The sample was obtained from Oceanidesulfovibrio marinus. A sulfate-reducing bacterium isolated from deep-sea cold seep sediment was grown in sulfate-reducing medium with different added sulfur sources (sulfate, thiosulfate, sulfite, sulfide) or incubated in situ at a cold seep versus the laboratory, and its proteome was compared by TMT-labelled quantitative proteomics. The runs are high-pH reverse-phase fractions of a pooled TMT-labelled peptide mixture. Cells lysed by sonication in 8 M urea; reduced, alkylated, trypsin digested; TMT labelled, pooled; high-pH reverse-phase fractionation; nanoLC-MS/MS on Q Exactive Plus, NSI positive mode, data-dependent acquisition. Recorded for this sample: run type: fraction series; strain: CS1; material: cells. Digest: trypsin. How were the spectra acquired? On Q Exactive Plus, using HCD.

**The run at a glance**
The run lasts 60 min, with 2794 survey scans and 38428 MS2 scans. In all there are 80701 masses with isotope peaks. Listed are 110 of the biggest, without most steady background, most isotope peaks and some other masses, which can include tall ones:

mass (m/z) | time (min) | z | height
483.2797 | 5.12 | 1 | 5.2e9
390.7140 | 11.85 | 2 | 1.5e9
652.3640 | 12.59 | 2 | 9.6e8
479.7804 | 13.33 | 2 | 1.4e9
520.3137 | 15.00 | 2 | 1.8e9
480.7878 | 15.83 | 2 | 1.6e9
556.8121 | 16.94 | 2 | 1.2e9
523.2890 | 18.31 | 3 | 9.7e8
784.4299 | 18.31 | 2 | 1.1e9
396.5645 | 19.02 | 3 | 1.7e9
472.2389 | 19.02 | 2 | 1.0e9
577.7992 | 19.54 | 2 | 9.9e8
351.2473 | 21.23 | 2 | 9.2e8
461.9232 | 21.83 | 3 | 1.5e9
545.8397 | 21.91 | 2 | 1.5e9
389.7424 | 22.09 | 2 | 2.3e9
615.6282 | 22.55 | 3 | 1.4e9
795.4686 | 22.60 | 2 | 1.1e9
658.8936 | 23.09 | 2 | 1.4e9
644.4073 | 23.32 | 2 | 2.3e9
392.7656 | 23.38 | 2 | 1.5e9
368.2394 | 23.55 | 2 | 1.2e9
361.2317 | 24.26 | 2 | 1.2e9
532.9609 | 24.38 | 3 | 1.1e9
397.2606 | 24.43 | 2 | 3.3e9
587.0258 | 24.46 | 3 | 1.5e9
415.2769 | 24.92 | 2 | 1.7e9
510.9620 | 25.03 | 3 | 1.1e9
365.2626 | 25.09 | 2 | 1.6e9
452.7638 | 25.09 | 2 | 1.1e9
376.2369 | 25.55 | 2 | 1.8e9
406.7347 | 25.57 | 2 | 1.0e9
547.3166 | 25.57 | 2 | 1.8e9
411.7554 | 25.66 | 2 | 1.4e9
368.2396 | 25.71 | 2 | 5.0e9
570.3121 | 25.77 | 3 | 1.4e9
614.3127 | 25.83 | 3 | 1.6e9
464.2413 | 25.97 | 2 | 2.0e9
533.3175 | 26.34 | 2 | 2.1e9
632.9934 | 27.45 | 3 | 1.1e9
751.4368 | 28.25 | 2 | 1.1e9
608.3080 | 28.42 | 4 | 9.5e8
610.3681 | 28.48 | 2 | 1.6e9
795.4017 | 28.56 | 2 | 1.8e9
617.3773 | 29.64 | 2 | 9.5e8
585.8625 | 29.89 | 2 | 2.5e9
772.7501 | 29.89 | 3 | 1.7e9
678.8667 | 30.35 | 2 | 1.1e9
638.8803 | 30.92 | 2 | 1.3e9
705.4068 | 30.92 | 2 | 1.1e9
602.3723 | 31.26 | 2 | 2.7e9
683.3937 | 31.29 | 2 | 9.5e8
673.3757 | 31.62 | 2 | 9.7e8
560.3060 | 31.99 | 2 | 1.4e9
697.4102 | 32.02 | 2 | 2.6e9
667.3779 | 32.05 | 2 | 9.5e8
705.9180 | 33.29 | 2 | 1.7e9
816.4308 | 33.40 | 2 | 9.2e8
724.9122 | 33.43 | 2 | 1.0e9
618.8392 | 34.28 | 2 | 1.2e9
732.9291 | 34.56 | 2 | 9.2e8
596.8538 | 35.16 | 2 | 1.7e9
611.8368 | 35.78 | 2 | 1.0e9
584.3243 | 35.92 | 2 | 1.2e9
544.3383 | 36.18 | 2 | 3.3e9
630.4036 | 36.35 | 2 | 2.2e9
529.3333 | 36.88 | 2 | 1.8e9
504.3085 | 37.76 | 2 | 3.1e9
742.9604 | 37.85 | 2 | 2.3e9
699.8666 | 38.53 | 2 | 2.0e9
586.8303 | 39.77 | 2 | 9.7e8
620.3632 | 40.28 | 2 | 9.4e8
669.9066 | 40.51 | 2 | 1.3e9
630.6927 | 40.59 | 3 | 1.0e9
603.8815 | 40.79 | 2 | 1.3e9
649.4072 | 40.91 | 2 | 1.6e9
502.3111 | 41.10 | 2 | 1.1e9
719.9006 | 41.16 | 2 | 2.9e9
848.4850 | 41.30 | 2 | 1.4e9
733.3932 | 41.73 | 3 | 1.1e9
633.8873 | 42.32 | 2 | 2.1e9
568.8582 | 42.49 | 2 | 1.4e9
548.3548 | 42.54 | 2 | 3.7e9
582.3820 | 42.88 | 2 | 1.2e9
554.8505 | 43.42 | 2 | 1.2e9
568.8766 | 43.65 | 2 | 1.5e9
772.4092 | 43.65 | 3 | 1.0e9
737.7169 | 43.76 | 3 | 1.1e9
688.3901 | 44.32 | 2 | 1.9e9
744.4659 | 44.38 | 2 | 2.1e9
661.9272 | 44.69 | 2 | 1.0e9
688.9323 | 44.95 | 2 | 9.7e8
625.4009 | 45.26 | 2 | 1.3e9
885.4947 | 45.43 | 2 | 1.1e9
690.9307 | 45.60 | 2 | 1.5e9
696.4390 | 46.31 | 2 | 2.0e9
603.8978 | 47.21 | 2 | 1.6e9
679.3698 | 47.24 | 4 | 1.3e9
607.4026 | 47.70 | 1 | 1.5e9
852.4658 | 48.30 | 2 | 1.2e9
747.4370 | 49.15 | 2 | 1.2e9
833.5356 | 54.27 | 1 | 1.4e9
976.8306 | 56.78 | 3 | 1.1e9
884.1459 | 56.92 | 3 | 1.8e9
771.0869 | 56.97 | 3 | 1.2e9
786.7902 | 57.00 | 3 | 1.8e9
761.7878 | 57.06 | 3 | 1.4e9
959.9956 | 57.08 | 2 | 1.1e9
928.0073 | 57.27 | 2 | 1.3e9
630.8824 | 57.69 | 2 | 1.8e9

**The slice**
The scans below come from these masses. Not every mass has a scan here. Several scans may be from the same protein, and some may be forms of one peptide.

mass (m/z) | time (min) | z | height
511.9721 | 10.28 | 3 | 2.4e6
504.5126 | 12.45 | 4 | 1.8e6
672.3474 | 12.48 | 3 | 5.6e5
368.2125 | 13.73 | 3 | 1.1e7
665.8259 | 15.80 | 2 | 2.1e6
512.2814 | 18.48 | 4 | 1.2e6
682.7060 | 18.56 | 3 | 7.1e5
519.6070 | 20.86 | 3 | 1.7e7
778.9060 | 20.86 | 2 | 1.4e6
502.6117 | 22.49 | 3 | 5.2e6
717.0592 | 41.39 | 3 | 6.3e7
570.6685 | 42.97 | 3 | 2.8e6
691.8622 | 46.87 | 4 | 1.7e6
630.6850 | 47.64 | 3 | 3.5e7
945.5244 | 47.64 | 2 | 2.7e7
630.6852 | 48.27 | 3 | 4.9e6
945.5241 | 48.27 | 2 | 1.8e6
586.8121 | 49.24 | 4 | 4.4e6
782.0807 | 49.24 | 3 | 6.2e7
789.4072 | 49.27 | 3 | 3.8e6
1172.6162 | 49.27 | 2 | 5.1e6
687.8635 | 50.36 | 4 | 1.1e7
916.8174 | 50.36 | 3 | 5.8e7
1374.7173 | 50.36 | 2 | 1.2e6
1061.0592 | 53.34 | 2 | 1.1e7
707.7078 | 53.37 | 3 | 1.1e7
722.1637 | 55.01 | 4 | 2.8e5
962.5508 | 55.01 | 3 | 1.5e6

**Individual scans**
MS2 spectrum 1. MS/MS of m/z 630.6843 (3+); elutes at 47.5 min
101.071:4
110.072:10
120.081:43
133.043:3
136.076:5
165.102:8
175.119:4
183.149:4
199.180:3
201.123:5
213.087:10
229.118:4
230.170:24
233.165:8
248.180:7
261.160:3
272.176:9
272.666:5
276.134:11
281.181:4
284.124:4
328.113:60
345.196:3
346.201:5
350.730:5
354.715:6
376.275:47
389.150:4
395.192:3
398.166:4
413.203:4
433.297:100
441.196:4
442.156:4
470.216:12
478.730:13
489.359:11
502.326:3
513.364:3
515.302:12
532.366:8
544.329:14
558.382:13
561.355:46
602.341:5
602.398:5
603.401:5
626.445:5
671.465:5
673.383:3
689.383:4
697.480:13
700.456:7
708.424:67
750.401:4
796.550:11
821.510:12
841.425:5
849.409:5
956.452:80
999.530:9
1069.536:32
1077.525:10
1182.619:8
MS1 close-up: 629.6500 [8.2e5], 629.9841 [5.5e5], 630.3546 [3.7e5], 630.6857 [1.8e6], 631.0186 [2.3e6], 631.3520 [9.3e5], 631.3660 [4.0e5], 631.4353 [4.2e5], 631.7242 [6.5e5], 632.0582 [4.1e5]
Peaks accounted for:
| m/z | ion |
|---|---|
| 376.275 | y1 +K(+229.16) |
| 433.297 | y2 +G |
| 561.355 | y3 +Q |
| 281.181 | y3++ |
| 708.424 | y4 +F |
| 354.715 | y4++ |
| 821.510 | y5 +I |
| 345.196 | b1 +(+229.16)-D |
| 515.302 | b3 +GL |
| 841.425 | b6 +NPD |
| 956.452 | b7 +D |
| 1069.536 | b8 +I |
| 1182.619 | b9 +I |
| 544.329 | y3-NH3 |
| 272.666 | y3-NH3++ |
| 346.201 | y4-NH3++ |
| 201.123 | internal DI-CO |
| 213.087 | internal PD |
| 229.118 | internal DI |
| 233.165 | internal IF-CO |
| 261.160 | internal IF |
| 276.134 | internal FQ |
| 328.113 | internal PDD |
| 441.196 | internal PDDI |
| 442.156 | internal NPDD |
| 101.071 | Imm-Q |
| 120.081 | Imm-F |
| 230.170 | cleaved tag |
Hits: {"(+229.16)-DGLNPDDIIFQGK(+229.16)": "99%"}
Protein: HlyD family efflux transporter periplasmic adaptor subunit (DQK91_13225, A0A6P1ZES9)

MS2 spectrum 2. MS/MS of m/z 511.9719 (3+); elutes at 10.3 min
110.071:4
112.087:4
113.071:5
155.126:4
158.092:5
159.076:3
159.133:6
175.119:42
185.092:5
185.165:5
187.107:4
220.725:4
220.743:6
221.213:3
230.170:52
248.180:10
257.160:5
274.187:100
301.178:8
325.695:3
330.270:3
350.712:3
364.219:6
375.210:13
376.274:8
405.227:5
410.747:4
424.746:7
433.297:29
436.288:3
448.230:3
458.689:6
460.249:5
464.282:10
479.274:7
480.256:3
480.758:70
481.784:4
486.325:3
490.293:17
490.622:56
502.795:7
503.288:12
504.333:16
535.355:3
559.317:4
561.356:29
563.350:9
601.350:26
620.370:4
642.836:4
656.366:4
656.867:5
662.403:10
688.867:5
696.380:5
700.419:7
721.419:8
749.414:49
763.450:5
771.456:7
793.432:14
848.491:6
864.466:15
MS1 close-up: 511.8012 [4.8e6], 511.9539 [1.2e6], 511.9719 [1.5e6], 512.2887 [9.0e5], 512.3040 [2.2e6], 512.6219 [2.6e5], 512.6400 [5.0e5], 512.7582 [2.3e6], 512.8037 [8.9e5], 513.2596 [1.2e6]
Peaks accounted for:
| m/z | ion |
|---|---|
| 376.274 | y1 +K(+229.16) |
| 433.297 | y2 +G |
| 504.333 | y3 +A |
| 561.356 | y4 +G |
| 662.403 | y5 +T |
| 763.450 | y6 +T |
| 486.325 | b2 +K(+229.16)Q |
| 601.350 | b3 +D |
| 301.178 | b3++ |
| 700.419 | b4 +V |
| 350.712 | b4++ |
| 771.456 | b5 +A |
| 330.270 | a1 |
| 230.170 | cleaved tag |
Hits: {"K(+229.16)QDVATTGAGK(+229.16)": "90%", "(+229.16)-KQDVATTGAGK(+229.16)": "10%"}
The doubt is over which residue is modified.
Protein: HlyD family efflux transporter periplasmic adaptor subunit (DQK91_13225, A0A6P1ZES9)

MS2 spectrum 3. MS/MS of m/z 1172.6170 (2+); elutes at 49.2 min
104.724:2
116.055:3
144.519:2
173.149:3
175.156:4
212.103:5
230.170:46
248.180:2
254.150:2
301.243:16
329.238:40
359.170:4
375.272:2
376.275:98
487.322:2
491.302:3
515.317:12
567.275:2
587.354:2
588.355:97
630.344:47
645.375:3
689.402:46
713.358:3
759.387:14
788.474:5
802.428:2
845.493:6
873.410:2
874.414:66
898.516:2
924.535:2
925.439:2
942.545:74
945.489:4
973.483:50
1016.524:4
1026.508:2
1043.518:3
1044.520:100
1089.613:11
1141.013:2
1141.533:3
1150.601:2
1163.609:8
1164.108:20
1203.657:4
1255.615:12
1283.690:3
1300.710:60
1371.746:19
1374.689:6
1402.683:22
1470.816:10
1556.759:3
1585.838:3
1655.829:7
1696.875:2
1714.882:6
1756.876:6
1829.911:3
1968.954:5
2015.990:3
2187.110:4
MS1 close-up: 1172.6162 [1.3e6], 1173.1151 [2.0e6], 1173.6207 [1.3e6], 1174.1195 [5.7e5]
Peaks accounted for:
| m/z | ion |
|---|---|
| 376.275 | y1 +K(+229.16) |
| 491.302 | y2 +D |
| 588.355 | y3 +P |
| 689.402 | y4 +T |
| 788.474 | y5 +V |
| 845.493 | y6 +G |
| 942.545 | y7 +P |
| 1089.613 | y8 +F |
| 1203.657 | y9 +N |
| 1300.710 | y10 +P |
| 1371.746 | y11 +A |
| 1470.816 | y12 +V |
| 1585.838 | y13 +D |
| 1714.882 | y14 +E |
| 1829.911 | y15 +D |
| 2015.990 | y16 +W |
| 329.238 | b1 +(+229.16)-V |
| 515.317 | b2 +W |
| 630.344 | b3 +D |
| 759.387 | b4 +E |
| 874.414 | b5 +D |
| 973.483 | b6 +V |
| 1044.520 | b7 +A |
| 1255.615 | b9 +PN |
| 1402.683 | b10 +F |
| 1556.759 | b12 +PG |
| 1655.829 | b13 +V |
| 1756.876 | b14 +T |
| 1968.954 | b16 +PD |
| 924.535 | y7-H2O |
| 1283.690 | y10-NH3 |
| 1696.875 | y14-H2O |
| 1026.508 | b7-H2O |
| 301.243 | a1 |
| 487.322 | a2 |
| 945.489 | a6 |
| 1016.524 | a7 |
| 1374.689 | a10 |
| 1163.609 | parent-H2O++ |
| 1164.108 | parent-NH3++ |
| 212.103 | internal PN |
| 254.150 | internal PGV |
| 359.170 | internal PNF |
| 567.275 | internal PGVTPD |
| 230.170 | cleaved tag |
Hits: {"(+229.16)-VWDEDVAPNFPGVTPDK(+229.16)": "99%"}
Protein: phosphoglycolate phosphatase (E8L03_13645, A0ABX6NGZ7)

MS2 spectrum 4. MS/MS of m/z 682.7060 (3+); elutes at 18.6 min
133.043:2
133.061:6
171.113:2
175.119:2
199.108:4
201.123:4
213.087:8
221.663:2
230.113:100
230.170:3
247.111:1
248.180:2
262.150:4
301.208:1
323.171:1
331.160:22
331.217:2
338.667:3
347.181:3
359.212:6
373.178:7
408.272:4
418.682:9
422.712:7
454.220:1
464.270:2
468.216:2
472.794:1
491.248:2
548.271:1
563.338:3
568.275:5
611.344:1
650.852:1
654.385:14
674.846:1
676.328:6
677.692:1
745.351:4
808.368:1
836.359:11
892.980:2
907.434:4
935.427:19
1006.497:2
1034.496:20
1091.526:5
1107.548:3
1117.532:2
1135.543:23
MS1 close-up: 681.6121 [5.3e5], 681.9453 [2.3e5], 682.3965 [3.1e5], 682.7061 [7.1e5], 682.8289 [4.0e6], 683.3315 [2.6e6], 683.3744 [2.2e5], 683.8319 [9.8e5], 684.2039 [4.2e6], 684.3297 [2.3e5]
Peaks accounted for:
| m/z | ion |
|---|---|
| 175.119 | y1 +R |
| 262.150 | y2 +S |
| 408.272 | b3++ +(+229.16)-K(+229.16)LD |
| 472.794 | b4++ +E |
| 892.980 | b11++ |
| 230.170 | cleaved tag |
Hits: {"(+229.16)-K(+229.16)LDEPYVQHTDSR": "90%"}
Protein: Signal peptidase I (lepB, A0A6P1ZBY3)

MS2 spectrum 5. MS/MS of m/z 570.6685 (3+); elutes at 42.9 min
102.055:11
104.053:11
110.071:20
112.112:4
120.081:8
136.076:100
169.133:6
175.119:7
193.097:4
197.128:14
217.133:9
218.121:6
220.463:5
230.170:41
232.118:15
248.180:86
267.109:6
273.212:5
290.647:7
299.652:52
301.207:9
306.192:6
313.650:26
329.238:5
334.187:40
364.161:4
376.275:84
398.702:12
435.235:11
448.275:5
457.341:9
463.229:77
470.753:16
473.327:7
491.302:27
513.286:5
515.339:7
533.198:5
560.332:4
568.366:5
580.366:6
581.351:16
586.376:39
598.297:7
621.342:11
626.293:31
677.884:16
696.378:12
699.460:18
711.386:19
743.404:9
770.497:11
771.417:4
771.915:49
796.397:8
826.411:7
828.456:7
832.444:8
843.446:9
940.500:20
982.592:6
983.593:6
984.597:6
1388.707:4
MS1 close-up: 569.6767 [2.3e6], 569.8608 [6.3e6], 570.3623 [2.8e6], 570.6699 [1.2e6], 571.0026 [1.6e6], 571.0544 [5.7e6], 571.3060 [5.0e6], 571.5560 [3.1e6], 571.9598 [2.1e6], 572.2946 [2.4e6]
Peaks accounted for:
| m/z | ion |
|---|---|
| 175.119 | y1 +R |
| 581.351 | y5 |
| 696.378 | y6 +D |
| 843.446 | y7 +F |
| 940.500 | y8 +P |
| 470.753 | y8++ |
| 329.238 | b1 +(+229.16)-V |
| 515.339 | b3 +VS |
| 586.376 | b4 +A |
| 699.460 | b5 +I |
| 770.497 | b6 +A |
| 568.366 | b4-H2O |
| 110.071 | Imm-H |
| 120.081 | Imm-F |
| 230.170 | cleaved tag |
Hits: {"(+229.16)-VVSAIAPFDGHVLR": "99%"}
Protein: HlyD family efflux transporter periplasmic adaptor subunit (DQK91_13225, A0A6P1ZES9)

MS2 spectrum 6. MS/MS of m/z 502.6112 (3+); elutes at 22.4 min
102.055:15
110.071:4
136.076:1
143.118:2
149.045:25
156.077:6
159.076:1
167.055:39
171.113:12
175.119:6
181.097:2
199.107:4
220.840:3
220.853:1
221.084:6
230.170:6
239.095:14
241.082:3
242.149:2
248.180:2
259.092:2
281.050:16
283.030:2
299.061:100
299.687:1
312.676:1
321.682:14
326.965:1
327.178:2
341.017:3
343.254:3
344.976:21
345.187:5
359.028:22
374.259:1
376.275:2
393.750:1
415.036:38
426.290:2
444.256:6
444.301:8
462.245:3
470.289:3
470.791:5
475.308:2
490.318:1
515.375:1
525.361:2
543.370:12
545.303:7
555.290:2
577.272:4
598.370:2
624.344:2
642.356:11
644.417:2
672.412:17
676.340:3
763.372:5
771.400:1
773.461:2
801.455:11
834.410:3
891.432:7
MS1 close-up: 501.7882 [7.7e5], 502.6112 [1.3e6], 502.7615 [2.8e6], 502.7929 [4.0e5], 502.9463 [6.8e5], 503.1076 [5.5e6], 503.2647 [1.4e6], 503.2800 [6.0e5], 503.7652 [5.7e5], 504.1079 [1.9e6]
Peaks accounted for: nothing assigned
Hits: none found

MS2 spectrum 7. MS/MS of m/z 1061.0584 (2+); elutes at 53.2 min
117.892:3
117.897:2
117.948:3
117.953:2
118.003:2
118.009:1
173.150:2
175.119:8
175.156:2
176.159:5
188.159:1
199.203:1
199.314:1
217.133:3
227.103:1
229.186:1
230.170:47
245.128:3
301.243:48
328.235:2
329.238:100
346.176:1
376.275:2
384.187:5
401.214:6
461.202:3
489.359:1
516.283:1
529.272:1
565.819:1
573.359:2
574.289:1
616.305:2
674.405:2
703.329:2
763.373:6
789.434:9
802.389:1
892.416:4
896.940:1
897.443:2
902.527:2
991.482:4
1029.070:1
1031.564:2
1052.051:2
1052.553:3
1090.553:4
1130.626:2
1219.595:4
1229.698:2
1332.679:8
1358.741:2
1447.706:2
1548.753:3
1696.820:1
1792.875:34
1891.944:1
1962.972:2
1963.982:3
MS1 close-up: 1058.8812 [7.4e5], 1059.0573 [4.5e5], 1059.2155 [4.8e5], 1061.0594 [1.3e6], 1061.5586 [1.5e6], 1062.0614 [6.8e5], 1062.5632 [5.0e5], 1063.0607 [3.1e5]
Peaks accounted for:
| m/z | ion |
|---|---|
| 175.119 | y1 +R |
| 401.214 | y3 +PE |
| 529.272 | y4 +Q |
| 616.305 | y5 +S |
| 763.373 | y6 +F |
| 892.416 | y7 +E |
| 991.482 | y8 +V |
| 1090.553 | y9 +V |
| 1219.595 | y10 +E |
| 1332.679 | y11 +I |
| 1447.706 | y12 +D |
| 1548.753 | y13 +T |
| 1792.875 | y15 +PF |
| 896.940 | y15++ |
| 329.238 | b1 +(+229.16)-V |
| 573.359 | b3 +PF |
| 674.405 | b4 +T |
| 789.434 | b5 +D |
| 902.527 | b6 +I |
| 1031.564 | b7 +E |
| 1130.626 | b8 +V |
| 1229.698 | b9 +V |
| 1358.741 | b10 +E |
| 384.187 | y3-NH3 |
| 301.243 | a1 |
| 1052.051 | parent-H2O++ |
| 1052.553 | parent-NH3++ |
| 217.133 | internal PF-CO |
| 227.103 | internal PE |
| 245.128 | internal PF |
| 346.176 | internal PFT |
| 461.202 | internal PFTD |
| 574.289 | internal PFTDI |
| 703.329 | internal PFTDIE |
| 230.170 | cleaved tag |
| 897.443 | y15++ M+1 |
Hits: {"(+229.16)-VPFTDIEVVEFSQPER": "99%"}
Protein: Signal peptidase I (lepB, A0A6P1ZBY3)

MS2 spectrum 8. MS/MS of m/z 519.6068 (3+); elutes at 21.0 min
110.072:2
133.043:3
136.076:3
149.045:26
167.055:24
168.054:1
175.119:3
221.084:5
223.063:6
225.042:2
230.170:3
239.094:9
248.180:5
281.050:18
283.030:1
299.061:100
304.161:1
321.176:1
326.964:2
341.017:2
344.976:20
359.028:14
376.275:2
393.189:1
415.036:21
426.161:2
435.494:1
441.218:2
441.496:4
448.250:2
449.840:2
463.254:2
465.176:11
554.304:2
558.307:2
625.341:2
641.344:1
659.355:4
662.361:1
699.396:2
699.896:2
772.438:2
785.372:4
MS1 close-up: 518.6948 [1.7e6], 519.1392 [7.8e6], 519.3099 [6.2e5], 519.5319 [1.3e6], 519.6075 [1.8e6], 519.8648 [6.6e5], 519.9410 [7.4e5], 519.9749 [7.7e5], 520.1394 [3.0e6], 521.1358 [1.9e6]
Peaks accounted for:
| m/z | ion |
|---|---|
| 175.119 | y1 +R |
| 304.161 | y2 +E |
| 441.218 | y3 +H |
| 554.304 | y4 +L |
| 625.341 | y5 +A |
| 785.372 | y6 +C(+57.02) |
| 393.189 | y6++ |
| 558.307 | b3 +(+229.16)-AQE |
| 659.355 | b4 +T |
| 772.438 | b5 +L |
| 641.344 | b4-H2O |
| 110.072 | Imm-H |
| 133.043 | Imm-C(cam) |
| 230.170 | cleaved tag |
Hits: {"(+229.16)-AQETLC(+57.02)ALHER": "90%"}
Protein: phosphoglycolate phosphatase (E8L03_13645, A0ABX6NGZ7)

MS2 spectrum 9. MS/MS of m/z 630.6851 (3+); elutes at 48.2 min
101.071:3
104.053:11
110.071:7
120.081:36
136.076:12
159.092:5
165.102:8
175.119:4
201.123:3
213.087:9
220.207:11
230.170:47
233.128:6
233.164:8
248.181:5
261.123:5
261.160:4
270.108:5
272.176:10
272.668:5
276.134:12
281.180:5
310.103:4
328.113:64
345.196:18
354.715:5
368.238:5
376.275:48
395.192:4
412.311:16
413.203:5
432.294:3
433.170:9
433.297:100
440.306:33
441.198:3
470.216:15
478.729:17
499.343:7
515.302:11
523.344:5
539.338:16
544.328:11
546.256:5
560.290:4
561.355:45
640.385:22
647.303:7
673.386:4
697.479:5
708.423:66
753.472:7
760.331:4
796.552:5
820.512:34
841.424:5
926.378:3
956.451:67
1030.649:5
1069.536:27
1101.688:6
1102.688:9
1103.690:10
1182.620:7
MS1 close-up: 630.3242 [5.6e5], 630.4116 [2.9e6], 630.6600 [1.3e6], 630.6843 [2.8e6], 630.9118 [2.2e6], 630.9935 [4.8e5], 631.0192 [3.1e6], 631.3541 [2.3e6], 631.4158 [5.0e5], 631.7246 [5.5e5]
The same precursor as scan 1. The peaks in common include that scan's b8, b9, y1, y2, y3, y3++, y4 and y4++.
Peaks accounted for:
| m/z | ion |
|---|---|
| 376.275 | y1 +K(+229.16) |
| 433.297 | y2 +G |
| 561.355 | y3 +Q |
| 281.180 | y3++ |
| 708.423 | y4 +F |
| 354.715 | y4++ |
| 345.196 | b1 +(+229.16)-D |
| 515.302 | b3 +GL |
| 841.424 | b6 +NPD |
| 956.451 | b7 +D |
| 1069.536 | b8 +I |
| 1182.620 | b9 +I |
| 544.328 | y3-NH3 |
| 272.668 | y3-NH3++ |
| 213.087 | internal PD |
| 233.164 | internal IF-CO |
| 261.160 | internal IF |
| 276.134 | internal FQ |
| 328.113 | internal PDD |
| 441.198 | internal PDDI |
| 101.071 | Imm-Q |
| 120.081 | Imm-F |
| 230.170 | cleaved tag |
Hits: {"(+229.16)-DGLNPDDIIFQGK(+229.16)": "99%"}
Protein: HlyD family efflux transporter periplasmic adaptor subunit (DQK91_13225, A0A6P1ZES9)

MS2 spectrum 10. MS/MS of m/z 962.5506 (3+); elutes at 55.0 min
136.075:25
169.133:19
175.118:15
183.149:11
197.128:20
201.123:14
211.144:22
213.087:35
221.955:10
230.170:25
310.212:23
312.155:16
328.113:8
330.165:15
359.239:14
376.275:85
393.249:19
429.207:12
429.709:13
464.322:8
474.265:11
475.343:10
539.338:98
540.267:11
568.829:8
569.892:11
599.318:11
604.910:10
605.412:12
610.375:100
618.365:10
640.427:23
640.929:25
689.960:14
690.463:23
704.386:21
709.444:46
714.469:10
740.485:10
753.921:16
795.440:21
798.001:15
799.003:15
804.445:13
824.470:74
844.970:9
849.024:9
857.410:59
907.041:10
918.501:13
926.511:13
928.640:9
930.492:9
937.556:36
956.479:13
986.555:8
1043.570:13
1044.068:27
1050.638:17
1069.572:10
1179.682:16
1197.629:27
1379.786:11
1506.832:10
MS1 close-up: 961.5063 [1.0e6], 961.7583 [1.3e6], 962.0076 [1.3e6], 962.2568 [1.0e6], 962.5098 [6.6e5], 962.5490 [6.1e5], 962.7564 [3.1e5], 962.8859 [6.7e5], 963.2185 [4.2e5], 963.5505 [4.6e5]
Peaks accounted for:
| m/z | ion |
|---|---|
| 376.275 | y1 +K(+229.16) |
| 539.338 | y2 +Y |
| 610.375 | y3 +A |
| 709.444 | y4 +V |
| 824.470 | y5 +D |
| 937.556 | y6 +L |
| 1050.638 | y7 +L |
| 1179.682 | y8 +E |
| 1379.786 | y10 +TV |
| 1069.572 | b8 |
| 1197.629 | b9 +Q |
| 599.318 | b9++ |
| 704.386 | b11++ +PL |
| 1506.832 | b12 +V |
| 753.921 | b12++ |
| 804.445 | b13++ +T |
| 918.501 | b15++ +VE |
| 795.440 | b13-H2O++ |
| 844.970 | b14-H2O++ |
| 169.133 | internal PV-CO |
| 183.149 | internal PL-CO |
| 197.128 | internal PV |
| 201.123 | internal VT |
| 211.144 | internal PL |
| 213.087 | internal DP |
| 310.212 | internal PLV |
| 312.155 | internal DPV |
| 330.165 | internal TVE |
| 926.511 | internal PVK(+229.16)EDQ |
| 136.075 | Imm-Y |
| 230.170 | cleaved tag |
Hits: {"VGDPVK(+229.16)EDQPLVTVELLDVAYK(+229.16)": "99%"}
Protein: HlyD family efflux transporter periplasmic adaptor subunit (DQK91_13225, A0A6P1ZES9)

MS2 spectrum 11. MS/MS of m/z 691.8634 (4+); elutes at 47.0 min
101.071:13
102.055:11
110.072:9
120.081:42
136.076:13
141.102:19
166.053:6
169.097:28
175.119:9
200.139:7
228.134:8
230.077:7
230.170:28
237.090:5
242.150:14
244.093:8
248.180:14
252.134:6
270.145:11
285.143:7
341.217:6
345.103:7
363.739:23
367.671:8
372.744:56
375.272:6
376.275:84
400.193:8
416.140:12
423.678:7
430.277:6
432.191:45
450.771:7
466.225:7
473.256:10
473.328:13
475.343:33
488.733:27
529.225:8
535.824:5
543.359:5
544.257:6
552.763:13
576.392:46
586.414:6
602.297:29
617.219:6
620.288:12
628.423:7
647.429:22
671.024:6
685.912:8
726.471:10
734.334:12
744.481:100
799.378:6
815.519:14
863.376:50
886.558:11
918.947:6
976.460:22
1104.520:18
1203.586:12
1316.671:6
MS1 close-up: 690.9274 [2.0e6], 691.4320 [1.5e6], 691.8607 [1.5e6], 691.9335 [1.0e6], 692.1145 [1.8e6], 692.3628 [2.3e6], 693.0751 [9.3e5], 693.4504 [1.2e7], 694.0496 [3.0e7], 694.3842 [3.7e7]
Peaks accounted for:
| m/z | ion |
|---|---|
| 376.275 | y1 +K(+229.16) |
| 475.343 | y2 +V |
| 576.392 | y3 +T |
| 647.429 | y4 +A |
| 744.481 | y5 +P |
| 372.744 | y5++ |
| 815.519 | y6 +A |
| 886.558 | y7 +A |
| 473.256 | b2 +(+229.16)-QD |
| 620.288 | b3 +M(+15.99) |
| 734.334 | b4 +N |
| 863.376 | b5 +E |
| 976.460 | b6 +I |
| 1104.520 | b7 +Q |
| 1203.586 | b8 +V |
| 1316.671 | b9 +L |
| 726.471 | y5-H2O |
| 363.739 | y5-H2O++ |
| 799.378 | b5-CH4SO |
| 141.102 | internal AP-CO |
| 169.097 | internal AP |
| 200.139 | internal QV-CO |
| 228.134 | internal QV |
| 230.077 | internal DN |
| 242.150 | internal IQ |
| 244.093 | internal NE |
| 252.134 | internal PAT-H2O |
| 270.145 | internal PAT |
| 341.217 | internal IQV |
| 345.103 | internal DND |
| 416.140 | internal ADND |
| 101.071 | Imm-Q |
| 102.055 | Imm-E |
| 120.081 | Imm-F |
| 230.170 | cleaved tag |
Hits: {"(+229.16)-QDM(+15.99)NEIQVLADNDFAAPATVK(+229.16)": "99%"}
Protein: HlyD family efflux transporter periplasmic adaptor subunit (DQK91_13225, A0A6P1ZES9)

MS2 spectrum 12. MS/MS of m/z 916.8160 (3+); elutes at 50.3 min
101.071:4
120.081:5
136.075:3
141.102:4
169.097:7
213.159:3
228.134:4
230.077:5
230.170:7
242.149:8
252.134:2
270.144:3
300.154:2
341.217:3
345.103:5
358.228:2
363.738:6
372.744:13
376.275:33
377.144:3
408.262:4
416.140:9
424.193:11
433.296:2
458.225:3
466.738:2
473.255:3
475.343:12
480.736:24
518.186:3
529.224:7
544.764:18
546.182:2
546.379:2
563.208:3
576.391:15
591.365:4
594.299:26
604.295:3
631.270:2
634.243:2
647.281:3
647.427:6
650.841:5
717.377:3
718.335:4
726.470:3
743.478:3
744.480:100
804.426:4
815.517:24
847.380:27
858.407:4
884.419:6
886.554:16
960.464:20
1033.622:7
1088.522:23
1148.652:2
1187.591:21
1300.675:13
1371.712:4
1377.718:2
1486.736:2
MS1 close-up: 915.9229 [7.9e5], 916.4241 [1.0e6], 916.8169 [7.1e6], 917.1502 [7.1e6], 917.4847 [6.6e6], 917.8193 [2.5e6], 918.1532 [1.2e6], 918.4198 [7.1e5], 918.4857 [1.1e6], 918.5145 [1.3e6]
Compared with scan 11, the neutral mass is about 16.00 Da lighter. Shared peaks include that scan's y1, y2, y3, y4, y5, y5++, y6 and y7. Moved by the same mass: scan 11's b3 to 604.295, b4 to 718.335, b5 to 847.380, b6 to 960.464, b7 to 1088.522.
Peaks accounted for:
| m/z | ion |
|---|---|
| 376.275 | y1 +K(+229.16) |
| 475.343 | y2 +V |
| 576.391 | y3 +T |
| 647.427 | y4 +A |
| 744.480 | y5 +P |
| 372.744 | y5++ |
| 815.517 | y6 +A |
| 408.262 | y6++ |
| 886.554 | y7 +A |
| 1033.622 | y8 +F |
| 1148.652 | y9 +D |
| 1377.718 | y11 +DN |
| 358.228 | b1 +(+229.16)-Q |
| 473.255 | b2 +D |
| 604.295 | b3 +M |
| 718.335 | b4 +N |
| 847.380 | b5 +E |
| 960.464 | b6 +I |
| 1088.522 | b7 +Q |
| 1187.591 | b8 +V |
| 1300.675 | b9 +L |
| 1371.712 | b10 +A |
| 1486.736 | b11 +D |
| 726.470 | y5-H2O |
| 363.738 | y5-H2O++ |
| 141.102 | internal AP-CO |
| 169.097 | internal AP |
| 213.159 | internal VL |
| 228.134 | internal QV |
| 230.077 | internal DN |
| 242.149 | internal IQ |
| 252.134 | internal PAT-H2O |
| 270.144 | internal PAT |
| 300.154 | internal LAD |
| 341.217 | internal IQV |
| 345.103 | internal DND |
| 377.144 | internal NDF |
| 416.140 | internal ADND |
| 101.071 | Imm-Q |
| 120.081 | Imm-F |
| 230.170 | cleaved tag |
Hits: {"(+229.16)-QDMNEIQVLADNDFAAPATVK(+229.16)": "99%"}
Protein: HlyD family efflux transporter periplasmic adaptor subunit (DQK91_13225, A0A6P1ZES9)

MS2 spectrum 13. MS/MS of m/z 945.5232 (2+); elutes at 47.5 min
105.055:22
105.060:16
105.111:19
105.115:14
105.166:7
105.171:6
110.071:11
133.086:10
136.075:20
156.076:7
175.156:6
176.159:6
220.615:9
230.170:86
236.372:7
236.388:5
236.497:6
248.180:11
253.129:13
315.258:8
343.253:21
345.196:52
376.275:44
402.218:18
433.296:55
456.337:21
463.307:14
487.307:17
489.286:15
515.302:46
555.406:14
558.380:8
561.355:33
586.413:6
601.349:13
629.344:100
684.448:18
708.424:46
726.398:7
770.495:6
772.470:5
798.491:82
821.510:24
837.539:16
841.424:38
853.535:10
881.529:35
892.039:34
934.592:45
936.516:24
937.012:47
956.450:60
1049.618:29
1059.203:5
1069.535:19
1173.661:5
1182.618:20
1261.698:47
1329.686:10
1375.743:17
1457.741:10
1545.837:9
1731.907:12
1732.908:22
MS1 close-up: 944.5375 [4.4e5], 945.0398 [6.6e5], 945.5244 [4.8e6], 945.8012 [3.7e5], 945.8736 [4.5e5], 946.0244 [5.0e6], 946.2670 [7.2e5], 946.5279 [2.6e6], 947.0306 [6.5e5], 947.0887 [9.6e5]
Same neutral mass as scan 1, at another charge and at about the same time. Shared peaks include scan 1's b7, b8, b9, y1, y2, y3, y4 and y5.
Peaks accounted for:
| m/z | ion |
|---|---|
| 376.275 | y1 +K(+229.16) |
| 433.296 | y2 +G |
| 561.355 | y3 +Q |
| 708.424 | y4 +F |
| 821.510 | y5 +I |
| 934.592 | y6 +I |
| 1049.618 | y7 +D |
| 1261.698 | y9 +PD |
| 1375.743 | y10 +N |
| 1545.837 | y12 +GL |
| 345.196 | b1 +(+229.16)-D |
| 402.218 | b2 +G |
| 515.302 | b3 +L |
| 629.344 | b4 +N |
| 726.398 | b5 +P |
| 841.424 | b6 +D |
| 956.450 | b7 +D |
| 1069.535 | b8 +I |
| 1182.618 | b9 +I |
| 1329.686 | b10 +F |
| 1457.741 | b11 +Q |
| 487.307 | a3 |
| 601.349 | a4 |
| 936.516 | parent-H2O++ |
| 937.012 | parent-NH3++ |
| 230.170 | cleaved tag |
Hits: {"(+229.16)-DGLNPDDIIFQGK(+229.16)": "99%"}
Protein: HlyD family efflux transporter periplasmic adaptor subunit (DQK91_13225, A0A6P1ZES9)

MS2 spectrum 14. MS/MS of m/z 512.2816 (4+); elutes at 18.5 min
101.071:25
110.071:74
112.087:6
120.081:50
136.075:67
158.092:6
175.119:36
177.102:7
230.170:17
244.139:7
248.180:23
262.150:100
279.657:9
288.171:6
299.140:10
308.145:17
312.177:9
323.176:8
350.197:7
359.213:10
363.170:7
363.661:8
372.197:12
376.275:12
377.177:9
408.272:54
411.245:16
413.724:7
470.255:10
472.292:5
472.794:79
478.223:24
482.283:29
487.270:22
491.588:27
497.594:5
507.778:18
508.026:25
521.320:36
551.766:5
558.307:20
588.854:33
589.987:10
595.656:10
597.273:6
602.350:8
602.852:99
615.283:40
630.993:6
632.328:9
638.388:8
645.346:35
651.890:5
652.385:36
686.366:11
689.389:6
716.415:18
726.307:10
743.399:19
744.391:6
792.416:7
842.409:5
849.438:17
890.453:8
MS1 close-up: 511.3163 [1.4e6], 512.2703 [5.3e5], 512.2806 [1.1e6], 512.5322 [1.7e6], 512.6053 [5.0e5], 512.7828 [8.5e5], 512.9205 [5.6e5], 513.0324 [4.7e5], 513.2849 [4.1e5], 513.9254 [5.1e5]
The same neutral mass as scan 4, in a different charge state and at about the same time. Shared peaks include scan 4's b3++, b4++, y1 and y2.
Peaks accounted for:
| m/z | ion |
|---|---|
| 175.119 | y1 +R |
| 262.150 | y2 +S |
| 377.177 | y3 +D |
| 478.223 | y4 +T |
| 615.283 | y5 +H |
| 308.145 | y5++ |
| 842.409 | y7 +VQ |
| 551.766 | y9++ +PY |
| 408.272 | b3++ +(+229.16)-K(+229.16)LD |
| 472.794 | b4++ +E |
| 521.320 | b5++ +P |
| 602.852 | b6++ +Y |
| 652.385 | b7++ +V |
| 716.415 | b8++ +Q |
| 595.656 | b11+++ +HTD |
| 158.092 | y1-NH3 |
| 244.139 | y2-H2O |
| 597.273 | y5-H2O |
| 299.140 | y5-H2O++ |
| 363.170 | y6-H2O++ |
| 363.661 | y6-NH3++ |
| 507.778 | parent-H2O++++ |
| 508.026 | parent-NH3++++ |
| 101.071 | Imm-Q |
| 110.071 | Imm-H |
| 112.087 | Imm-R-NH3 |
| 136.075 | Imm-Y |
| 230.170 | cleaved tag |
Hits: {"(+229.16)-K(+229.16)LDEPYVQHTDSR": "99%"}
Protein: Signal peptidase I (lepB, A0A6P1ZBY3)

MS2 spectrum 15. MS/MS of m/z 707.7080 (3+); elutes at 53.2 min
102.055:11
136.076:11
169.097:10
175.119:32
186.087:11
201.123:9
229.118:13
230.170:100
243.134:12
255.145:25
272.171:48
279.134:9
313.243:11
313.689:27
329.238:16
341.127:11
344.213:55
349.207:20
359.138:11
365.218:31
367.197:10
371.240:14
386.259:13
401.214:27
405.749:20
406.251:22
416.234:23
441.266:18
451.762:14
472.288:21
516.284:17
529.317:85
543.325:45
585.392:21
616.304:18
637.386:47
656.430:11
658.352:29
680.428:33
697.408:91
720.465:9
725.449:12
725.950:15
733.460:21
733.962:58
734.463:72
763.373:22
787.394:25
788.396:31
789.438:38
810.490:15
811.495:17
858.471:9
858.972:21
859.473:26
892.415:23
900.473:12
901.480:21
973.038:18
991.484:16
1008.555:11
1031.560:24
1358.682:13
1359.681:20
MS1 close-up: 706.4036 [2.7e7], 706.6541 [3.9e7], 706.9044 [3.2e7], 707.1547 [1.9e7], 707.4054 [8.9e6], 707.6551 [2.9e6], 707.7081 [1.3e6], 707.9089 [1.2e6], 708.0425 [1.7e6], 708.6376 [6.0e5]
Same neutral mass as scan 7, at another charge and at about the same time. The peaks in common include scan 7's b5, b7, y1, y3, y5, y6, y7 and y8.
Peaks accounted for:
| m/z | ion |
|---|---|
| 175.119 | y1 +R |
| 401.214 | y3 +PE |
| 616.304 | y5 +SQ |
| 763.373 | y6 +F |
| 892.415 | y7 +E |
| 991.484 | y8 +V |
| 329.238 | b1 +(+229.16)-V |
| 789.438 | b5 |
| 1031.560 | b7 +IE |
| 102.055 | Imm-E |
| 230.170 | cleaved tag |
Hits: {"(+229.16)-VPFTDIEVVEFSQPER": "80%", "(+229.16)-VPFTDIEVVEFSQEPR": "10%"}
The order of two neighbouring residues is in doubt.
Protein: Signal peptidase I (lepB, A0A6P1ZBY3), if the peptide is right
Probably mixed in: (+229.16)-DALPALANLK(+229.16)PTC(+57.02)VLEDATVPR, 4+, precursor 706.40. Ions: y2 272.171, y3 371.240, b2 416.234, y4 472.288, b3 529.317, y5 543.325, y6 658.352, b5 697.408, y7 787.394, b6 810.490, y8 900.473

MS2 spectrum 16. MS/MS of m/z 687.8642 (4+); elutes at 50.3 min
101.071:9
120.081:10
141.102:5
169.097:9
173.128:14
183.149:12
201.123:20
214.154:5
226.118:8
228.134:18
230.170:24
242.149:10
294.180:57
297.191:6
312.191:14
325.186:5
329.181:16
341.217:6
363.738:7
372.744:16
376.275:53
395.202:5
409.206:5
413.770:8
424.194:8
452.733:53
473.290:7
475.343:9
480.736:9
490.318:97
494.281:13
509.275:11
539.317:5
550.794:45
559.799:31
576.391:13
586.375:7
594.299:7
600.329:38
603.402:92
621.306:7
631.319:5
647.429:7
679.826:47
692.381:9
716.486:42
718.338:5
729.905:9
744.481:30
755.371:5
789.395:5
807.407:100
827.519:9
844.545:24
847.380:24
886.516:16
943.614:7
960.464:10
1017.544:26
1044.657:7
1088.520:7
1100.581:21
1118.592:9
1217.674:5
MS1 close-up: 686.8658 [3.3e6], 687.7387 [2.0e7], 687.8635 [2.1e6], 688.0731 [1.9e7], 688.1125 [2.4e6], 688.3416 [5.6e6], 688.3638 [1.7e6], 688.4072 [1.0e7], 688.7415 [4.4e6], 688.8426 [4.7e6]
The same neutral mass as scan 12, in a different charge state and at about the same time. Shared peaks include scan 12's b6, b7, y1, y2, y3, y4, y5 and y5++.
Peaks accounted for:
| m/z | ion |
|---|---|
| 376.275 | y1 +K(+229.16) |
| 475.343 | y2 +V |
| 576.391 | y3 +T |
| 647.429 | y4 +A |
| 744.481 | y5 +P |
| 372.744 | y5++ |
| 718.338 | b4 |
| 847.380 | b5 +E |
| 960.464 | b6 +I |
| 1088.520 | b7 +Q |
| 363.738 | y5-H2O++ |
| 101.071 | Imm-Q |
| 120.081 | Imm-F |
| 230.170 | cleaved tag |
Hits: {"(+229.16)-QDMNEIQVLADNDFAAPATVK(+229.16)": "90%"}
Protein: HlyD family efflux transporter periplasmic adaptor subunit (DQK91_13225, A0A6P1ZES9)
Probably mixed in: (+229.16)-YTPTDPITVQLLNK(+229.16), 3+, precursor 687.74. Ions: y2 490.318, b2 494.281, y3 603.402, b4 692.381, y4 716.486, b5 807.407, y5 844.545, y6 943.614, b7 1017.544, y7 1044.657, b8 1118.592

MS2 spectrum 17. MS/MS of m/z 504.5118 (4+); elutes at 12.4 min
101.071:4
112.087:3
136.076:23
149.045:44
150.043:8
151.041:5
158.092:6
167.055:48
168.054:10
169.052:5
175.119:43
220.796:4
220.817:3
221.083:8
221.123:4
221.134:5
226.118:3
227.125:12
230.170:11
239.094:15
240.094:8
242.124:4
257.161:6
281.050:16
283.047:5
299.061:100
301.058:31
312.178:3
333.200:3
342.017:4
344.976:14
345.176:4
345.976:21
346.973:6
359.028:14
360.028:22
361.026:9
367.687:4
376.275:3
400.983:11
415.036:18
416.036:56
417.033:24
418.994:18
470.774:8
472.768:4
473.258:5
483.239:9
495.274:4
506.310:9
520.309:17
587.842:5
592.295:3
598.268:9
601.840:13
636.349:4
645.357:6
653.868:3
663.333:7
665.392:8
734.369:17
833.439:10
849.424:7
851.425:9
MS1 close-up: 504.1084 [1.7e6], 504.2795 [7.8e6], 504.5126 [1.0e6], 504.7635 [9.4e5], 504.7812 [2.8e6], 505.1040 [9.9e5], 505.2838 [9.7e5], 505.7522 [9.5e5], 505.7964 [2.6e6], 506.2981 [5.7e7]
Peaks accounted for:
| m/z | ion |
|---|---|
| 175.119 | y1 +R |
| 312.178 | y2 +H |
| 483.239 | y4 +GN |
| 242.124 | y4++ |
| 598.268 | y5 +D |
| 473.258 | b2 +(+229.16)-EN |
| 470.774 | b6++ |
| 520.309 | b7++ +V |
| 601.840 | b8++ +Y |
| 645.357 | b9++ +S |
| 158.092 | y1-NH3 |
| 636.349 | b9-H2O++ |
| 101.071 | Imm-Q |
| 112.087 | Imm-R-NH3 |
| 136.076 | Imm-Y |
| 230.170 | cleaved tag |
Hits: {"(+229.16)-ENRPITVYSQDGNHR": "99%"}
Protein: GAF domain-containing protein (DQK91_14650, A0A6P1ZEV7)

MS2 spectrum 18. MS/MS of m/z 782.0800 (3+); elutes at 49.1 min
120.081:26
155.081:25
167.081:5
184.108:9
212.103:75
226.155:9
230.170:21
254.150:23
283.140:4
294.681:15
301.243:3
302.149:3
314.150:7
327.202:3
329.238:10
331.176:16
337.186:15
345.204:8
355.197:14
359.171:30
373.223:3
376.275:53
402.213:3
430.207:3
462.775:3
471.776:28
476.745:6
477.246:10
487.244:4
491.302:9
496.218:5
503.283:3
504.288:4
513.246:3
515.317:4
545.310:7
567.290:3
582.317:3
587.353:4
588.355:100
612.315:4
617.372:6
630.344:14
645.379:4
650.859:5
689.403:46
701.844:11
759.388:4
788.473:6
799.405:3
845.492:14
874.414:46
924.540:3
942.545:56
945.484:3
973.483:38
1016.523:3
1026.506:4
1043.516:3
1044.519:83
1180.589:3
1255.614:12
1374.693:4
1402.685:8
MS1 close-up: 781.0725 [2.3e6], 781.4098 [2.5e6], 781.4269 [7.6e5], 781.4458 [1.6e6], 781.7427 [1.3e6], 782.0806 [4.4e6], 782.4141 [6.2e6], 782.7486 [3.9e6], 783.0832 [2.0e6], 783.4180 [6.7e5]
The same neutral mass as scan 3, in a different charge state and at about the same time. Recurring here: scan 3's b10, y1, y2, y3, y4, y5, y6 and y7.
Peaks accounted for:
| m/z | ion |
|---|---|
| 376.275 | y1 +K(+229.16) |
| 491.302 | y2 +D |
| 588.355 | y3 +P |
| 294.681 | y3++ |
| 689.403 | y4 +T |
| 345.204 | y4++ |
| 788.473 | y5 +V |
| 845.492 | y6 +G |
| 942.545 | y7 +P |
| 471.776 | y7++ |
| 545.310 | y8++ +F |
| 650.859 | y10++ +PN |
| 329.238 | b1 +(+229.16)-V |
| 515.317 | b2 +W |
| 630.344 | b3 +D |
| 759.388 | b4 +E |
| 874.414 | b5 +D |
| 973.483 | b6 +V |
| 1044.519 | b7 +A |
| 1255.614 | b9 +PN |
| 1402.685 | b10 +F |
| 924.540 | y7-H2O |
| 462.775 | y7-H2O++ |
| 1026.506 | b7-H2O |
| 301.243 | a1 |
| 945.484 | a6 |
| 1016.523 | a7 |
| 1374.693 | a10 |
| 155.081 | internal PG |
| 184.108 | internal PN-CO |
| 212.103 | internal PN |
| 254.150 | internal PGV |
| 283.140 | internal APN |
| 302.149 | internal FPG |
| 355.197 | internal PGVT |
| 359.171 | internal PNF |
| 430.207 | internal APNF |
| 513.246 | internal PNFPG |
| 612.315 | internal PNFPGV |
| 120.081 | Imm-F |
| 230.170 | cleaved tag |
Hits: {"(+229.16)-VWDEDVAPNFPGVTPDK(+229.16)": "99%"}
Protein: phosphoglycolate phosphatase (E8L03_13645, A0ABX6NGZ7)

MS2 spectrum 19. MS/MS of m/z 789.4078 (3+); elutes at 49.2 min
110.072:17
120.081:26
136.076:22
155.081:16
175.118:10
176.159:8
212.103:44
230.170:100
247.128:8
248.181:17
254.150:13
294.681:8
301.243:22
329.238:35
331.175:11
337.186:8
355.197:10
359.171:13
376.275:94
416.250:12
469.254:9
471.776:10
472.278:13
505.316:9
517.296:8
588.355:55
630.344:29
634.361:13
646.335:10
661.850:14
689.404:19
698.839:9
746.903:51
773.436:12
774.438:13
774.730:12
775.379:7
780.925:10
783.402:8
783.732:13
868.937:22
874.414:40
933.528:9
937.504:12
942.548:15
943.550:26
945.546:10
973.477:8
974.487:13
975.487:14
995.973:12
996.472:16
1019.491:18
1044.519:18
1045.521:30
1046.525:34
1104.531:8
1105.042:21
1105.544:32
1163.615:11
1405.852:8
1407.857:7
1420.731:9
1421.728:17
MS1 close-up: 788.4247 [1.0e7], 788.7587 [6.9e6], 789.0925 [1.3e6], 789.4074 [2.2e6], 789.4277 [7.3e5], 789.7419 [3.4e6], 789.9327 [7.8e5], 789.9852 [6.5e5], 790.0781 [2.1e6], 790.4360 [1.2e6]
Peaks accounted for: nothing assigned
Hits: no peptide assigned

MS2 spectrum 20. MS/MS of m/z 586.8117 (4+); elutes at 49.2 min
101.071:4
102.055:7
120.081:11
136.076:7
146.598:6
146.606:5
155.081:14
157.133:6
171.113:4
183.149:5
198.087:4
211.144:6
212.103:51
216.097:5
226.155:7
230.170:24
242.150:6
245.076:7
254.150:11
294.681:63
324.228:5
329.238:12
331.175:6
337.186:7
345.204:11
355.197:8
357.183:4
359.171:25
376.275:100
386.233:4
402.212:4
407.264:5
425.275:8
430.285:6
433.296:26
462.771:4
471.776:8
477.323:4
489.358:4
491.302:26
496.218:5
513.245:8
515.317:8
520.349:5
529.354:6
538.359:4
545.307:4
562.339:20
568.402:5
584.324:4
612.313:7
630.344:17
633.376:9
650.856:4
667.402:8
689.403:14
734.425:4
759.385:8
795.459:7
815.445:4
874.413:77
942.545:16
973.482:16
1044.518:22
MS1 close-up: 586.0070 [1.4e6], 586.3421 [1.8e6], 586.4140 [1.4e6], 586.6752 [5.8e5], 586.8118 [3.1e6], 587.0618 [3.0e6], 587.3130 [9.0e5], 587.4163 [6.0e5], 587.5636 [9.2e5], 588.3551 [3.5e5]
Same neutral mass as scan 18, in a different charge state and at about the same time. Shared peaks include that scan's y2, y3++, y4, y4++, y7, y7++, y8++ and y10++.
Peaks accounted for:
| m/z | ion |
|---|---|
| 376.275 | y1 +K(+229.16) |
| 491.302 | y2 +D |
| 294.681 | y3++ +P |
| 689.403 | y4 +T |
| 345.204 | y4++ |
| 942.545 | y7 +PGV |
| 471.776 | y7++ |
| 545.307 | y8++ +F |
| 650.856 | y10++ +PN |
| 329.238 | b1 +(+229.16)-V |
| 515.317 | b2 +W |
| 630.344 | b3 +D |
| 759.385 | b4 +E |
| 874.413 | b5 +D |
| 973.482 | b6 +V |
| 1044.518 | b7 +A |
| 462.771 | y7-H2O++ |
| 155.081 | internal PG |
| 171.113 | internal VA |
| 212.103 | internal PN |
| 245.076 | internal DE |
| 254.150 | internal PGV |
| 355.197 | internal PGVT |
| 359.171 | internal PNF |
| 513.245 | internal PNFPG |
| 612.313 | internal PNFPGV |
| 102.055 | Imm-E |
| 120.081 | Imm-F |
| 230.170 | cleaved tag |
Hits: {"(+229.16)-VWDEDVAPNFPGVTPDK(+229.16)": "99%"}
Protein: phosphoglycolate phosphatase (E8L03_13645, A0ABX6NGZ7)

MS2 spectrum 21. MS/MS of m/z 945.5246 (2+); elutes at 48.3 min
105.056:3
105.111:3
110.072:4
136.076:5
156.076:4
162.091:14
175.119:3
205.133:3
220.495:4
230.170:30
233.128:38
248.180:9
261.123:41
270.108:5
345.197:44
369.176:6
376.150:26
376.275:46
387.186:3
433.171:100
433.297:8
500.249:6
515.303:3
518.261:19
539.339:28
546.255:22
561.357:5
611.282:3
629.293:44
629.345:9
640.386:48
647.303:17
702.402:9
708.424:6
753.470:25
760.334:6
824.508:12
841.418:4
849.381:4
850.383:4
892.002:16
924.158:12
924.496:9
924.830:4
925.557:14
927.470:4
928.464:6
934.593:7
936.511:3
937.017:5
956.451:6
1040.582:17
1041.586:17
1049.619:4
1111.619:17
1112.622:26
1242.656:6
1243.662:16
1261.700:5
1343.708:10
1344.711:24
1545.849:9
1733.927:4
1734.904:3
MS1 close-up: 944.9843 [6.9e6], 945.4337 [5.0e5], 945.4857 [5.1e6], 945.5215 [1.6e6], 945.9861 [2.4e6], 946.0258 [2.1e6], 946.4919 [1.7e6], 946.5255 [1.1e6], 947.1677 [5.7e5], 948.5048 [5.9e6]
Same neutral mass as scan 9, in a different charge state and at about the same time. Recurring here: that scan's b1, b3, b6, b7, y1, y2, y3 and y4.
Peaks accounted for:
| m/z | ion |
|---|---|
| 376.275 | y1 +K(+229.16) |
| 433.297 | y2 +G |
| 561.357 | y3 +Q |
| 708.424 | y4 +F |
| 934.593 | y6 +II |
| 1049.619 | y7 +D |
| 1261.700 | y9 +PD |
| 1545.849 | y12 +GLN |
| 345.197 | b1 +(+229.16)-D |
| 515.303 | b3 +GL |
| 629.345 | b4 +N |
| 841.418 | b6 +PD |
| 956.451 | b7 +D |
| 936.511 | parent-H2O++ |
| 937.017 | parent-NH3++ |
| 230.170 | cleaved tag |
Hits: {"(+229.16)-DGLNPDDIIFQGK(+229.16)": "99%"}
Protein: HlyD family efflux transporter periplasmic adaptor subunit (DQK91_13225, A0A6P1ZES9)

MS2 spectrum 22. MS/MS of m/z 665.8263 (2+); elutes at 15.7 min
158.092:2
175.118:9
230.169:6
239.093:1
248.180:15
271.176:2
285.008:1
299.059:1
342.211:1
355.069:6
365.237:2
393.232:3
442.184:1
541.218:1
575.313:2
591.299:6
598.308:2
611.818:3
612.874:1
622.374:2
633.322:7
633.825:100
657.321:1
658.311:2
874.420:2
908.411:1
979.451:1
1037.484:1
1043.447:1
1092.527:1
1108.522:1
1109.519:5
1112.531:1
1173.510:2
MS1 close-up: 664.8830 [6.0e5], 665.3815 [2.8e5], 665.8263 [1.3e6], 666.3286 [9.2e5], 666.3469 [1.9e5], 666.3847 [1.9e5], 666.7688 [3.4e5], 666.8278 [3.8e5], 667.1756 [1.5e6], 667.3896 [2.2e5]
Peaks accounted for:
| m/z | ion |
|---|---|
| 175.118 | y1 +R |
| 393.232 | b1 +(+229.16)-Y |
| 1043.447 | b7 |
| 158.092 | y1-NH3 |
| 271.176 | y2-NH3 |
| 342.211 | y3-NH3 |
| 874.420 | y8-CH4SO |
| 908.411 | b6-CH4SO |
| 979.451 | b7-CH4SO |
| 1092.527 | b8-CH4SO |
| 365.237 | a1 |
| 633.825 | parent-CH4SO++ |
| 657.321 | parent-NH3++ |
| 230.169 | cleaved tag |
Hits: {"(+229.16)-YC(+57.02)M(+15.99)NSAALR": "90%"}
Protein: Multifunctional fusion protein (msrB, A0ABX6NI73)

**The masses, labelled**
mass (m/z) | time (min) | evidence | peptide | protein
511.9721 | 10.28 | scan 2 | K(+229.16)QDVATTGAGK(+229.16) (site uncertain) | HlyD family efflux transporter periplasmic adaptor subunit (A0A6P1ZES9)
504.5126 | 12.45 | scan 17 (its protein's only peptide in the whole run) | (+229.16)-ENRPITVYSQDGNHR | GAF domain-containing protein (A0A6P1ZEV7) (rests on one peptide)
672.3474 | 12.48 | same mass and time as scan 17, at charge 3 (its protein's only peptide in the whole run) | (+229.16)-ENRPITVYSQDGNHR | GAF domain-containing protein (A0A6P1ZEV7) (rests on one peptide)
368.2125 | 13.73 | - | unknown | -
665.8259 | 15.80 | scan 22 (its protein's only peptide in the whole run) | (+229.16)-YC(+57.02)M(+15.99)NSAALR | msrB (rests on one peptide)
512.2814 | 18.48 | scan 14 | (+229.16)-K(+229.16)LDEPYVQHTDSR | lepB
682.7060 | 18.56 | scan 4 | (+229.16)-K(+229.16)LDEPYVQHTDSR | lepB
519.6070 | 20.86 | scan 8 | (+229.16)-AQETLC(+57.02)ALHER | phosphoglycolate phosphatase (A0ABX6NGZ7)
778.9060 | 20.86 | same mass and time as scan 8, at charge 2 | (+229.16)-AQETLC(+57.02)ALHER | phosphoglycolate phosphatase (A0ABX6NGZ7)
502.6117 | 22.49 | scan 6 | unknown | -
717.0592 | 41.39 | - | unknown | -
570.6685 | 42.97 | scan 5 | (+229.16)-VVSAIAPFDGHVLR | HlyD family efflux transporter periplasmic adaptor subunit (A0A6P1ZES9)
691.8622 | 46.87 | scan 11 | (+229.16)-QDM(+15.99)NEIQVLADNDFAAPATVK(+229.16) | HlyD family efflux transporter periplasmic adaptor subunit (A0A6P1ZES9)
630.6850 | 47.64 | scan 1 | (+229.16)-DGLNPDDIIFQGK(+229.16) | HlyD family efflux transporter periplasmic adaptor subunit (A0A6P1ZES9)
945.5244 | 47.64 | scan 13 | (+229.16)-DGLNPDDIIFQGK(+229.16) | HlyD family efflux transporter periplasmic adaptor subunit (A0A6P1ZES9)
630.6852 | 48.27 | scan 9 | (+229.16)-DGLNPDDIIFQGK(+229.16) | HlyD family efflux transporter periplasmic adaptor subunit (A0A6P1ZES9)
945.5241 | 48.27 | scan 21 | (+229.16)-DGLNPDDIIFQGK(+229.16) | HlyD family efflux transporter periplasmic adaptor subunit (A0A6P1ZES9)
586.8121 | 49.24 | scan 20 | (+229.16)-VWDEDVAPNFPGVTPDK(+229.16) | phosphoglycolate phosphatase (A0ABX6NGZ7)
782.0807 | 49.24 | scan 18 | (+229.16)-VWDEDVAPNFPGVTPDK(+229.16) | phosphoglycolate phosphatase (A0ABX6NGZ7)
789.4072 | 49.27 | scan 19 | unknown | -
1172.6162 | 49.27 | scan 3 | (+229.16)-VWDEDVAPNFPGVTPDK(+229.16) | phosphoglycolate phosphatase (A0ABX6NGZ7)
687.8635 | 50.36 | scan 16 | (+229.16)-QDMNEIQVLADNDFAAPATVK(+229.16) | HlyD family efflux transporter periplasmic adaptor subunit (A0A6P1ZES9)
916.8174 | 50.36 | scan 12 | (+229.16)-QDMNEIQVLADNDFAAPATVK(+229.16) | HlyD family efflux transporter periplasmic adaptor subunit (A0A6P1ZES9)
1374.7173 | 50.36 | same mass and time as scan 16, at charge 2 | (+229.16)-QDMNEIQVLADNDFAAPATVK(+229.16) | HlyD family efflux transporter periplasmic adaptor subunit (A0A6P1ZES9)
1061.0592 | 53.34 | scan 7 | (+229.16)-VPFTDIEVVEFSQPER | lepB
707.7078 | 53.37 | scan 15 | (+229.16)-VPFTDIEVVEFSQPER (uncertain) | lepB, if the peptide is right
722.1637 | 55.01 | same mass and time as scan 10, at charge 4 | VGDPVK(+229.16)EDQPLVTVELLDVAYK(+229.16) | HlyD family efflux transporter periplasmic adaptor subunit (A0A6P1ZES9)
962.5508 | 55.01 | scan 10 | VGDPVK(+229.16)EDQPLVTVELLDVAYK(+229.16) | HlyD family efflux transporter periplasmic adaptor subunit (A0A6P1ZES9)

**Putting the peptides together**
- Scans 1, 2, 5, 9, 10, 11, 12, 13, 16 and 21: 5 peptides of HlyD family efflux transporter periplasmic adaptor subunit (DQK91_13225, A0A6P1ZES9). These scans cover residues 93-105, 111-121, 129-150, 180-200 and 250-263 of its 368 residues.
- Scans 3, 8, 18 and 20: 2 peptides of phosphoglycolate phosphatase (E8L03_13645, A0ABX6NGZ7). These scans cover residues 92-102 and 148-164 of its 218 residues.
- Scans 4, 7 and 14: 2 peptides of Signal peptidase I (lepB, A0A6P1ZBY3). These scans cover residues 62-77 and 118-130 of its 200 residues. Scan 15 may belong here too.